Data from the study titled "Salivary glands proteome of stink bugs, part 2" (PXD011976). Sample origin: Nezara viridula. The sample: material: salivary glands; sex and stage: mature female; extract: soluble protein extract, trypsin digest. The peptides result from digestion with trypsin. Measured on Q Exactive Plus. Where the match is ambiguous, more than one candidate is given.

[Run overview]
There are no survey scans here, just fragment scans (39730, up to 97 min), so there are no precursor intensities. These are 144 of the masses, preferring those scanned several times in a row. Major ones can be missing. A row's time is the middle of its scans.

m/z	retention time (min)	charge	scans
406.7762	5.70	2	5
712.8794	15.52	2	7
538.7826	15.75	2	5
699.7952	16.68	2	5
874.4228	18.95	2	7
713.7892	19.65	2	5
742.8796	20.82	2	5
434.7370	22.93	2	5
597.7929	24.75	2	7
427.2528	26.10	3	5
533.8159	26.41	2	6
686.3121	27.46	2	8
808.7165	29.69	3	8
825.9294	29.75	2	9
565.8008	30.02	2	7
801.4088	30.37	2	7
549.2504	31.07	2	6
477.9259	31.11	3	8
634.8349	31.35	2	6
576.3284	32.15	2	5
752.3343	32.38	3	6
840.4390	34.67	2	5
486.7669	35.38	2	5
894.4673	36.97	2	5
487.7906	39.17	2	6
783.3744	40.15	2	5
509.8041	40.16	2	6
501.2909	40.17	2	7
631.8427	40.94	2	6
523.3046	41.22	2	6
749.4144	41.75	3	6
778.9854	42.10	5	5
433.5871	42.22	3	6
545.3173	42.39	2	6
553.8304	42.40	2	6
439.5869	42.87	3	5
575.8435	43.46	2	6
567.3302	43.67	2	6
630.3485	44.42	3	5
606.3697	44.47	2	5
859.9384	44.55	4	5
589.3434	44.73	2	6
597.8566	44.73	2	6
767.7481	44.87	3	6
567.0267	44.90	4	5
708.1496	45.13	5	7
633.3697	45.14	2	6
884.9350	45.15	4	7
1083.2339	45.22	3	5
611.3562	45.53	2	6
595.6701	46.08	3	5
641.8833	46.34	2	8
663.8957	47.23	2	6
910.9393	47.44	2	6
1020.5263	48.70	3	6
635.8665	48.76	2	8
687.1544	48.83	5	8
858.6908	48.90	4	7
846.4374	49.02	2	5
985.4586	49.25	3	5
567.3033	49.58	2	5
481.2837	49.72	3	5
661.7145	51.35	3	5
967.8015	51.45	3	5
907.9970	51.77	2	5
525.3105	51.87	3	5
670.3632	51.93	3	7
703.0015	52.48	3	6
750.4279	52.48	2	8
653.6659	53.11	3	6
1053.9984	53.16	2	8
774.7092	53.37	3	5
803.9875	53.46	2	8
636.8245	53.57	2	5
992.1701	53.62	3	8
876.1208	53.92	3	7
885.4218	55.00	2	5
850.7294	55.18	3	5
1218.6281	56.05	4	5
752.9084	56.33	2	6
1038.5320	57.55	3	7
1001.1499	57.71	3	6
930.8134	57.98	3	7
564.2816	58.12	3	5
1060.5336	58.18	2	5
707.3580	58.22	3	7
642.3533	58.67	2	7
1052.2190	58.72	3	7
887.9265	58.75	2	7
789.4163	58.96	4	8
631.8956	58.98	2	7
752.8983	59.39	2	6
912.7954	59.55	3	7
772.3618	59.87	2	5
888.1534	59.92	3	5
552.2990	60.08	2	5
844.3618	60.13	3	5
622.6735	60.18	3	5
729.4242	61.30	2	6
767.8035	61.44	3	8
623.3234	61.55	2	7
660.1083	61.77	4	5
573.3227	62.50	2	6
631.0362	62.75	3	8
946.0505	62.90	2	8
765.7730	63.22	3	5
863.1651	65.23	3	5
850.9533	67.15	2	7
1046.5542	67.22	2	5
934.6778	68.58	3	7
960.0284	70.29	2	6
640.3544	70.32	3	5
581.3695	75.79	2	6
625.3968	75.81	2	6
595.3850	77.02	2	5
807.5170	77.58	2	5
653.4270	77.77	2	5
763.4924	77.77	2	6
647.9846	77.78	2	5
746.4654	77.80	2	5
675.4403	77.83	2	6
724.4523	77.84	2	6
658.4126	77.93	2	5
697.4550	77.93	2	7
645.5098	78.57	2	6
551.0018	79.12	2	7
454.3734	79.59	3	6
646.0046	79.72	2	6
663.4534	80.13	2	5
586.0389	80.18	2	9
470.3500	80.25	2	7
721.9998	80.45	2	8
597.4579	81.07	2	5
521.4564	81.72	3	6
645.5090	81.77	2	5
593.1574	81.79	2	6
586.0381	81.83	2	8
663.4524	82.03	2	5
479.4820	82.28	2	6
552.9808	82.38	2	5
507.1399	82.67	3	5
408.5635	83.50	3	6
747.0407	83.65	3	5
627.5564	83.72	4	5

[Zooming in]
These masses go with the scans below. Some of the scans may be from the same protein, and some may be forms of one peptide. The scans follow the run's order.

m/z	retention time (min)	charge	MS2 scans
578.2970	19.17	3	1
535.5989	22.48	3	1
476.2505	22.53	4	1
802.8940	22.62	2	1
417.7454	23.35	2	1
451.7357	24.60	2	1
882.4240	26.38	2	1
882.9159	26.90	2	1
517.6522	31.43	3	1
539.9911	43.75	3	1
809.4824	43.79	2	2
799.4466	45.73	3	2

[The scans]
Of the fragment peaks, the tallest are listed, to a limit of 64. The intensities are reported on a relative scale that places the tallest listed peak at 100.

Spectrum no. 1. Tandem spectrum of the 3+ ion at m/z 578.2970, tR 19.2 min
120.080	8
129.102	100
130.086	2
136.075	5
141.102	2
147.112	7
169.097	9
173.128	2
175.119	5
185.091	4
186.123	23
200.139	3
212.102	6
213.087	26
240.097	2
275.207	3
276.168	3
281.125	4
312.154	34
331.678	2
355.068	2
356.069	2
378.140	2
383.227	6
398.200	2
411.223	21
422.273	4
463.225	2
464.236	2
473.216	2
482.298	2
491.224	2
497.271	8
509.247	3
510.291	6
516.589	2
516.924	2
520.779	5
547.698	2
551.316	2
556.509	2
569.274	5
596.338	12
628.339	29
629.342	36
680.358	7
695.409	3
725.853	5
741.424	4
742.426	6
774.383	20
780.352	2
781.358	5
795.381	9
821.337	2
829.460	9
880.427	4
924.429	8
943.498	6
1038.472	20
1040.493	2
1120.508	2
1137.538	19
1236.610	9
Possible peptides:
- GKPDVVVNEDEEFKK	0.99
From: acetyl-CoA C-acetyltransferase (NEZAVI_LOCUS11436, A0A9P0MTE5)
Peak annotations:
Imm-F 120.08
y1-H2O 129.10
y1-NH3 130.09
y1 147.11
b2-NH3 169.10
b2 186.12
y2 275.21
int(PDV) 312.15
y5-H2O++ 331.68
b4 398.20
int(PDVV) 411.22
y3 422.27
b5 497.27
int(PDVVV) 510.29
y13+++ 516.59
y13+++ iso1 516.92
y4 551.32
y9++ 569.27
b6 596.34
y5 680.36
b7 695.41
y12++ 725.85
y13++ 774.38
y6 795.38
y7 924.43
y8 1038.47
y9-NH3 1120.51
y9 1137.54
y10 1236.61

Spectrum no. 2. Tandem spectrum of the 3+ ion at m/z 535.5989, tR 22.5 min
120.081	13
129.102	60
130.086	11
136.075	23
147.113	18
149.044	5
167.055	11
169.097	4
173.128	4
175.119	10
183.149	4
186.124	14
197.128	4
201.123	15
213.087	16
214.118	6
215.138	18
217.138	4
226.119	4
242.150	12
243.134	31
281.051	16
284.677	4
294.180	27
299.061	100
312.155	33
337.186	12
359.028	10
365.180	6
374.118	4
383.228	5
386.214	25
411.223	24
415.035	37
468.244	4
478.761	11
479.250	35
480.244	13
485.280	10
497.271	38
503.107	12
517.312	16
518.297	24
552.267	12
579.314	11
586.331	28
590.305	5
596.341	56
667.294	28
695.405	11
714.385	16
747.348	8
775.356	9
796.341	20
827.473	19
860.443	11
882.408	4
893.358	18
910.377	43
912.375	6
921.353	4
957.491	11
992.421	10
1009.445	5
Compared with scan 1, the neutral mass is about 128.09 Da lighter. Shared peaks include scan 1's b2, b5, b6, b7 and y1. Shifted by that mass: scan 1's y3 to 294.18 (y2 here), y5 to 552.27 (y4 here), y6 to 667.29 (y5 here), y7 to 796.34 (y6 here), y8 to 910.38 (y7 here).
Possible peptides:
- GKPDVVVNEDEEFK	0.99
From: acetyl-CoA C-acetyltransferase (NEZAVI_LOCUS11436, A0A9P0MTE5)
Peak annotations:
Imm-F 120.08
y1-H2O 129.10
y1-NH3 130.09
y1 147.11
b2-NH3 169.10
b2 186.12
y2 294.18
int(PDV) 312.16
int(EDE) 374.12
int(PDVV) 411.22
b5-NH3 480.24
b5 497.27
y4 552.27
b6-NH3 579.31
b6 596.34
y5 667.29
b7 695.41
y6 796.34
y7-NH3 893.36
y7 910.38
y8-NH3 992.42
y8 1009.45

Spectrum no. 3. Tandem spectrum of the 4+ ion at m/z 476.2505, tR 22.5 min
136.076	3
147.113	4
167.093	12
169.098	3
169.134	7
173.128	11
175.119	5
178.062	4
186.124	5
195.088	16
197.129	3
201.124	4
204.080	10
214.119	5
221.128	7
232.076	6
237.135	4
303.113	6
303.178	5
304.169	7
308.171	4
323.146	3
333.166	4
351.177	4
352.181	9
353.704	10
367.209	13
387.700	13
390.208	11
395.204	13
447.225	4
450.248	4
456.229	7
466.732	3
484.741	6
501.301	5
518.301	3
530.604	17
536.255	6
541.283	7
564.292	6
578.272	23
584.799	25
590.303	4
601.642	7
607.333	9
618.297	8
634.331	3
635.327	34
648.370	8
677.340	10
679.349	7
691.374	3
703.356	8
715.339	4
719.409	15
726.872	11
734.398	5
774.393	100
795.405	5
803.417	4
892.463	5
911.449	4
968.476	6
Possible peptides:
- VNVHGGAVSLGHPVGMSGAR	0.99
From: acetyl-CoA C-acetyltransferase (NEZAVI_LOCUS11436, A0A9P0MTE5)
Peak annotations:
int(HG-CO) 167.09
int(PV-CO) 169.13
int(SL-CO) 173.13
y1 175.12
a2 186.12
int(HG) 195.09
int(PV) 197.13
int(SL) 201.12
b2 214.12
int(VH) 237.14
y3 303.18
int(LGH) 308.17
int(HGGA) 323.15
int(NVH) 351.18
y8++ 387.70
y4 390.21
int(SLGH) 395.20
y9-H2O++ 447.23
b4 450.25
y9++ 456.23
y10++ 484.74
y17+++ 530.60
y11++ 541.28
b6 564.29
y6 578.27
y12++ 584.80
y19+++ 601.64
a7 607.33
b7-NH3 618.30
y13++ 634.33
b7 635.33
y7 677.34
b15++ 691.37
y16++ 726.87
b8 734.40
y8 774.39
y17++ 795.41
b9-H2O 803.42
y9 911.45
y10 968.48

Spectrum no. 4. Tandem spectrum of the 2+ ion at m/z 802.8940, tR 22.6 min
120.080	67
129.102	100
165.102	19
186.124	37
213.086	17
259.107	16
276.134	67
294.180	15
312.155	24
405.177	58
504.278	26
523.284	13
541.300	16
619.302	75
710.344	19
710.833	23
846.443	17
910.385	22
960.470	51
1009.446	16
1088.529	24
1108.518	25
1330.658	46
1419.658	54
Same neutral mass as scan 2, in a different charge state and at about the same time. The peaks in common include that scan's b2, y2, y7 and y8.
Possible peptides:
- GKPDVVVNEDEEFK	0.90
From: acetyl-CoA C-acetyltransferase (NEZAVI_LOCUS11436, A0A9P0MTE5)
Peak annotations:
Imm-F 120.08
y1-H2O 129.10
b2 186.12
y2 294.18
int(PDV) 312.16
y12++ 710.34
y7 910.39
y8 1009.45
y9 1108.52
y12 1419.66

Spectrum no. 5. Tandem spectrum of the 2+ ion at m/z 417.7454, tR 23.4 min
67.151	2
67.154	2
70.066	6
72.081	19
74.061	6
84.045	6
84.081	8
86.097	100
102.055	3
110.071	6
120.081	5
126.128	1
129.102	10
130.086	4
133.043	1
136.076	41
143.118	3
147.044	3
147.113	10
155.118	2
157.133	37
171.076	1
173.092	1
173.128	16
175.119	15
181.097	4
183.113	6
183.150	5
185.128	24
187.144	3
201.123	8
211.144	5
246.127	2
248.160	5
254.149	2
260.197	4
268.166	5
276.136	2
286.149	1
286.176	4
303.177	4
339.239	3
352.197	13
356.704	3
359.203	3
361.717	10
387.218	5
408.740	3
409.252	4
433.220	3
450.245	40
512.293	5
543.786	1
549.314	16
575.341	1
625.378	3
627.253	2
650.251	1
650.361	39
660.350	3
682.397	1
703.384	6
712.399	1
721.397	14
Possible peptides:
- LATVFQR	0.99
From: acetyl-CoA C-acetyltransferase (NEZAVI_LOCUS11436, A0A9P0MTE5)
Peak annotations:
Imm-V 72.08
Imm-T 74.06
Imm-Q-NH3 84.05
Imm-L/I 86.10
Imm-F 120.08
a2 157.13
int(AT) 173.09
int(TV-CO) 173.13
y1 175.12
int(TV-H2O) 183.11
b2 185.13
int(TV) 201.12
b3-H2O 268.17
int(FQ) 276.14
y2-NH3 286.15
b3 286.18
y2 303.18
y6-H2O++ 352.20
prec-H2O++ 408.74
y3-NH3 433.22
y3 450.25
y4 549.31
y5 650.36
y6-H2O 703.38
y6 721.40

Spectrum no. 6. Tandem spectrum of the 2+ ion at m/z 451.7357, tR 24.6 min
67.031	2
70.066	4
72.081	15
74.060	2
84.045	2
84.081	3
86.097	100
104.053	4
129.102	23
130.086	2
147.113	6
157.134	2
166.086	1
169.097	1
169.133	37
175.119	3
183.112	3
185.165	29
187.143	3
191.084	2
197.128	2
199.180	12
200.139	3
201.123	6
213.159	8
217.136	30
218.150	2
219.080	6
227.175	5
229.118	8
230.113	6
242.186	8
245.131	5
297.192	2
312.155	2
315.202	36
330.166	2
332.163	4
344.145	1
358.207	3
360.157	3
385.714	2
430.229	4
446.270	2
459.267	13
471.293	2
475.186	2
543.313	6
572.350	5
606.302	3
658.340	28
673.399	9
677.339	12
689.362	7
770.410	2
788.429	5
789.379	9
Possible peptides:
- LMDIDPAK	0.99
From: acetyl-CoA C-acetyltransferase (NEZAVI_LOCUS11436, A0A9P0MTE5)
Peak annotations:
Imm-P 70.07
Imm-K-NH3 84.08
Imm-L/I 86.10
Imm-M 104.05
y1-H2O 129.10
y1-NH3 130.09
y1 147.11
int(PA) 169.10
y2-H2O 200.14
y2-NH3 201.12
a2 217.14
y2 218.15
int(DI) 229.12
b2 245.13
y3-H2O 297.19
y3 315.20
a3 332.16
int(DID) 344.15
b3 360.16
y4 430.23
int(MDID) 475.19
y5 543.31
y6 658.34
y7 789.38

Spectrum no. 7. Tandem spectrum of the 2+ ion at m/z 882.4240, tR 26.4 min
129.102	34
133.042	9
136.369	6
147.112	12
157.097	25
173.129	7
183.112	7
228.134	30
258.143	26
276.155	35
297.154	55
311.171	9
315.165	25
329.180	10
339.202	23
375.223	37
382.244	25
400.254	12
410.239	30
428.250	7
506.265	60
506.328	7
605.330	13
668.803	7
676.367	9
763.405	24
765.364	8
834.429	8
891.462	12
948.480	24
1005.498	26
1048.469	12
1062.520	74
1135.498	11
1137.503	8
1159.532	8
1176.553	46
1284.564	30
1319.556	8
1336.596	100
Possible peptides:
- GVASIC[+57.0215]NGGGGASAVMVEK	0.99
From: acetyl-CoA C-acetyltransferase (NEZAVI_LOCUS11436, A0A9P0MTE5)
Peak annotations:
a2 129.10
Imm-C(cam) 133.04
y1 147.11
b2 157.10
b3 228.13
y2-H2O 258.14
y2 276.16
b4-H2O 297.15
b4 315.17
int(ASAV) 329.18
y3 375.22
a5 400.25
b5-H2O 410.24
b5 428.25
y4 506.27
y5 605.33
y14++ 668.80
y6 676.37
y7 763.41
y8 834.43
y9 891.46
y10 948.48
y11 1005.50
y12 1062.52
y13 1176.55
y14-NH3 1319.56
y14 1336.60

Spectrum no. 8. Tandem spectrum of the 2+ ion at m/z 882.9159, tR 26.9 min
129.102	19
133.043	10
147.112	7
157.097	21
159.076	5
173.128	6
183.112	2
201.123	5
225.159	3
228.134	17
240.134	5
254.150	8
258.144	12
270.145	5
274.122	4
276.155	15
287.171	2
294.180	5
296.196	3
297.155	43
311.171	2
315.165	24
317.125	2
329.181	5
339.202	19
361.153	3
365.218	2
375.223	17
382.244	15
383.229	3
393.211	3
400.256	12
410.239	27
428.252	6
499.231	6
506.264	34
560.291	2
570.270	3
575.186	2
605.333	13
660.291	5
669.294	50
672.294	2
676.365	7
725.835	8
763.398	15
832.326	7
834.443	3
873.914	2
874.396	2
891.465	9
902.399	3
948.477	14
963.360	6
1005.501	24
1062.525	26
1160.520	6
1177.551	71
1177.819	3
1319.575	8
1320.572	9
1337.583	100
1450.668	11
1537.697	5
Relative to scan 7, this peptide measures about 0.98 Da heavier. Recurring here: that scan's y5, y6, y7, y8, y9, y10, y11 and y12. Moved by the same mass, divided by the ion's charge: that scan's y13 to 1177.55, y14 to 1337.58, y14++ to 669.29.
Possible peptides:
- GVASIC[+57.0215]N[+0.9840]GGGGASAVMVEK	0.99
From: acetyl-CoA C-acetyltransferase (NEZAVI_LOCUS11436, A0A9P0MTE5)
Peak annotations:
a2 129.10
Imm-C(cam) 133.04
y1 147.11
b2 157.10
int(AS) 159.08
int(SI-CO) 173.13
int(SI-H2O) 183.11
int(SI) 201.12
b3 228.13
y2-H2O 258.14
int(IC[+57.0215]) 274.12
y2 276.16
a4 287.17
b4-H2O 297.16
b4 315.17
int(ASAV) 329.18
int(SIC[+57.0215]) 361.15
y3 375.22
a5 400.26
b5-H2O 410.24
b5 428.25
y4 506.26
b6-H2O 570.27
y5 605.33
y14-H2O++ 660.29
y14++ 669.29
y6 676.37
y15++ 725.84
y7 763.40
y8 834.44
prec-H2O++ 873.91
prec-NH3++ 874.40
y9 891.47
y10 948.48
y11 1005.50
y12 1062.53
y13 1177.55
y14-H2O 1319.58
y14-H2O iso1 1320.57
y14 1337.58
y15 1450.67
y16 1537.70

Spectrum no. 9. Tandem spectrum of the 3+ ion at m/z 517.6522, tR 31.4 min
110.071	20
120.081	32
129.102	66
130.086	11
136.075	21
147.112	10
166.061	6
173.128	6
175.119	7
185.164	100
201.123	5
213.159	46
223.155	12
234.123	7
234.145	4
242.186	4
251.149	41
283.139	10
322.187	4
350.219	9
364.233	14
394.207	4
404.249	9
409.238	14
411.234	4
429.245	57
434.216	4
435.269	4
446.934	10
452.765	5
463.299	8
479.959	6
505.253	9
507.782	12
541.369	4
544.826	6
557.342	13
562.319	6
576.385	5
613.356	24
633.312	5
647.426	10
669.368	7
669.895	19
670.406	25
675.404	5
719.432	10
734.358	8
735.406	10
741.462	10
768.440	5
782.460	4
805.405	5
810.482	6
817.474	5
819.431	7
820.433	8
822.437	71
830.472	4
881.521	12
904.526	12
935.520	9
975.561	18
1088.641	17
Possible peptides:
- IVLHLAYALKPGQK	0.99
From: acetyl-CoA C-acetyltransferase (NEZAVI_LOCUS11436, A0A9P0MTE5)
Peak annotations:
Imm-H 110.07
y1-H2O 129.10
y1-NH3 130.09
Imm-Y 136.08
y1 147.11
a2 185.16
b2 213.16
int(LH-CO) 223.16
int(LK) 242.19
int(LH) 251.15
int(PGQ) 283.14
int(HLA) 322.19
int(VLH) 350.22
int(LHL) 364.23
y11+++ 409.24
y4-H2O 411.23
y4 429.25
int(LHLA) 435.27
y12+++ 446.93
y8++ 452.77
b4 463.30
y13+++ 479.96
y10++ 544.83
y5 557.34
b5 576.39
y11++ 613.36
b6 647.43
y12++ 669.90
y13++ 719.43
y7 741.46
b7 810.48
b8 881.52
y8 904.53
y9 975.56
y10 1088.64

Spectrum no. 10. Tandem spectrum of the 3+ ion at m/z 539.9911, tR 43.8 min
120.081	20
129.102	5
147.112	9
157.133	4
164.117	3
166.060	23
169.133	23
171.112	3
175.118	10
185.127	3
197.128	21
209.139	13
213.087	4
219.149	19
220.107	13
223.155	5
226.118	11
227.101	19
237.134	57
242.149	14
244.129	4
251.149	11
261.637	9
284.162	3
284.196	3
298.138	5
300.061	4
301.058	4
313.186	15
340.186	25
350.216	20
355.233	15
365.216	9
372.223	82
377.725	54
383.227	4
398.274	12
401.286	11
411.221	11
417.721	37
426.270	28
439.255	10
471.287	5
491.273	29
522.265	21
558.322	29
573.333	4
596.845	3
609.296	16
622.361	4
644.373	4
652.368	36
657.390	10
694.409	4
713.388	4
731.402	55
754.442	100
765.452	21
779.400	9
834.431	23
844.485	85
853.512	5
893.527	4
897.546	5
Possible peptides:
- AGLLAPEIVPVSVPQK	0.99
From: acetyl-CoA C-acetyltransferase (NEZAVI_LOCUS11436, A0A9P0MTE5)
Peak annotations:
y1-H2O 129.10
y1 147.11
b3 242.15
int(PVS) 284.16
int(GLL) 284.20
int(APE) 298.14
int(PEI) 340.19
b4 355.23
y3 372.22
y7++ 377.73
int(VPVS) 383.23
a5 398.27
int(LAPE) 411.22
b5 426.27
int(PEIV) 439.26
y4 471.29
y5 558.32
y11++ 596.85
b7 652.37
y6 657.39
y7 754.44
b8 765.45
y8 853.51

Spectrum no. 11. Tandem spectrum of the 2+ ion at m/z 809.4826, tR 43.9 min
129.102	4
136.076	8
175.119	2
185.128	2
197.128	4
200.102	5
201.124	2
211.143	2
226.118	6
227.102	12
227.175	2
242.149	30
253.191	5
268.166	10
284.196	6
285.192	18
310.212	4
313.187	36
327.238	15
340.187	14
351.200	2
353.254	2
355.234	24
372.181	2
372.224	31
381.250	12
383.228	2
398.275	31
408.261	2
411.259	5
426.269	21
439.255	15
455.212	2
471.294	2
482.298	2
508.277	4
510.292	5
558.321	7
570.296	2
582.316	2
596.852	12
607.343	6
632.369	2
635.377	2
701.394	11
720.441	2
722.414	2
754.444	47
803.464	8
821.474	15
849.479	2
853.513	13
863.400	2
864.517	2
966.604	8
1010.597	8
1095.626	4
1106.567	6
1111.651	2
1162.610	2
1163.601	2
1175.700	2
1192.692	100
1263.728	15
The same neutral mass as scan 10, in a different charge state and at about the same time. The peaks in common include scan 10's b4, b5, y3, y4, y5, y7, y8 and y11++.
Possible peptides:
- AGLLAPEIVPVSVPQK	0.99
From: acetyl-CoA C-acetyltransferase (NEZAVI_LOCUS11436, A0A9P0MTE5)
Peak annotations:
y1-H2O 129.10
int(LA) 185.13
int(VP) 197.13
int(PQ) 226.12
int(PE) 227.10
int(LL) 227.18
b3 242.15
int(GLL) 284.20
int(IVP) 310.21
a4 327.24
int(PEI) 340.19
b4 355.23
y3 372.22
int(VPVS) 383.23
a5 398.28
b5-H2O 408.26
b5 426.27
int(PEIV) 439.26
y4 471.29
y5 558.32
y11++ 596.85
y12++ 632.37
int(PEIVPV) 635.38
y7 754.44
y8 853.51
b9 864.52
y9 966.60
y11 1192.69
y12 1263.73

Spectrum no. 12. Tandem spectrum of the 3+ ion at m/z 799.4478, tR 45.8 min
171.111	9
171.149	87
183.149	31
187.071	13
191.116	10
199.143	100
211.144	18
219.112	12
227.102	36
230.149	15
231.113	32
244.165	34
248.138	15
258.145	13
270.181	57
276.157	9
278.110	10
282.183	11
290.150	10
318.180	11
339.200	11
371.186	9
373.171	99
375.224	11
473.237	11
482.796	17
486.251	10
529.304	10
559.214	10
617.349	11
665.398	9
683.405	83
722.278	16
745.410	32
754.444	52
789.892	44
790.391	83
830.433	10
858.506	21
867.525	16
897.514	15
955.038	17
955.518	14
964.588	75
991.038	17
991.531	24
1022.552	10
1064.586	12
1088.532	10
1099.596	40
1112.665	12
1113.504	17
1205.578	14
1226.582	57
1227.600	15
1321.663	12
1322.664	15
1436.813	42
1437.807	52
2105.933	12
Possible peptides:
- VVAFADGATKPIDFPIAPAVATPK	0.90
From: acetyl-CoA C-acetyltransferase (NEZAVI_LOCUS11436, A0A9P0MTE5)
Peak annotations:
int(VA) 171.11
a2 171.15
int(PI-CO) 183.15
int(AD) 187.07
int(AF-CO) 191.12
b2 199.14
int(PI) 211.14
int(AF) 219.11
int(TK) 230.15
y2 244.17
b3 270.18
int(PIA) 282.18
int(AFA) 290.15
int(VAF) 318.18
int(APAV) 339.20
int(PIDF) 473.24
y10++ 482.80
y7-H2O 665.40
y7 683.41
y8 754.44
y9 867.53
y18++ 897.51
y19++ 955.04
y10 964.59
b20++ 991.04
b20++ iso1 991.53
y22++ 1099.60
y14 1436.81
y14 iso1 1437.81
Further peaks fit a co-eluting peptide: QFGENYIQELVEK [z=2] - y2 276.16, y3 375.22, y5 617.35, y6 745.41, y11 1321.66

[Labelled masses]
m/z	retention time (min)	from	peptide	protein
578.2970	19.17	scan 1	GKPDVVVNEDEEFKK	acetyl-CoA C-acetyltransferase (A0A9P0MTE5)
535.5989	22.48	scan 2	GKPDVVVNEDEEFK	acetyl-CoA C-acetyltransferase (A0A9P0MTE5)
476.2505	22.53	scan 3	VNVHGGAVSLGHPVGMSGAR	acetyl-CoA C-acetyltransferase (A0A9P0MTE5)
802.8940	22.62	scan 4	GKPDVVVNEDEEFK	acetyl-CoA C-acetyltransferase (A0A9P0MTE5)
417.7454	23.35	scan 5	LATVFQR	acetyl-CoA C-acetyltransferase (A0A9P0MTE5)
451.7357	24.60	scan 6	LMDIDPAK	acetyl-CoA C-acetyltransferase (A0A9P0MTE5)
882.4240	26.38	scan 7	GVASIC[+57.0215]NGGGGASAVMVEK	acetyl-CoA C-acetyltransferase (A0A9P0MTE5)
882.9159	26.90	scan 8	GVASIC[+57.0215]N[+0.9840]GGGGASAVMVEK	acetyl-CoA C-acetyltransferase (A0A9P0MTE5)
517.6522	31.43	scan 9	IVLHLAYALKPGQK	acetyl-CoA C-acetyltransferase (A0A9P0MTE5)
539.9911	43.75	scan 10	AGLLAPEIVPVSVPQK	acetyl-CoA C-acetyltransferase (A0A9P0MTE5)
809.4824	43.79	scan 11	AGLLAPEIVPVSVPQK	acetyl-CoA C-acetyltransferase (A0A9P0MTE5)
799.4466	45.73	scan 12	VVAFADGATKPIDFPIAPAVATPK	acetyl-CoA C-acetyltransferase (A0A9P0MTE5)

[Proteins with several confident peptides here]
- Scans 1, 2, 3, 4, 5, 6, 7, 8, 9, 10, 11 and 12: 9 peptides of acetyl-CoA C-acetyltransferase (NEZAVI_LOCUS11436, A0A9P0MTE5). These scans cover residues 212-227, 229-243, 252-258, 297-320 and 351-411 of its 412 residues.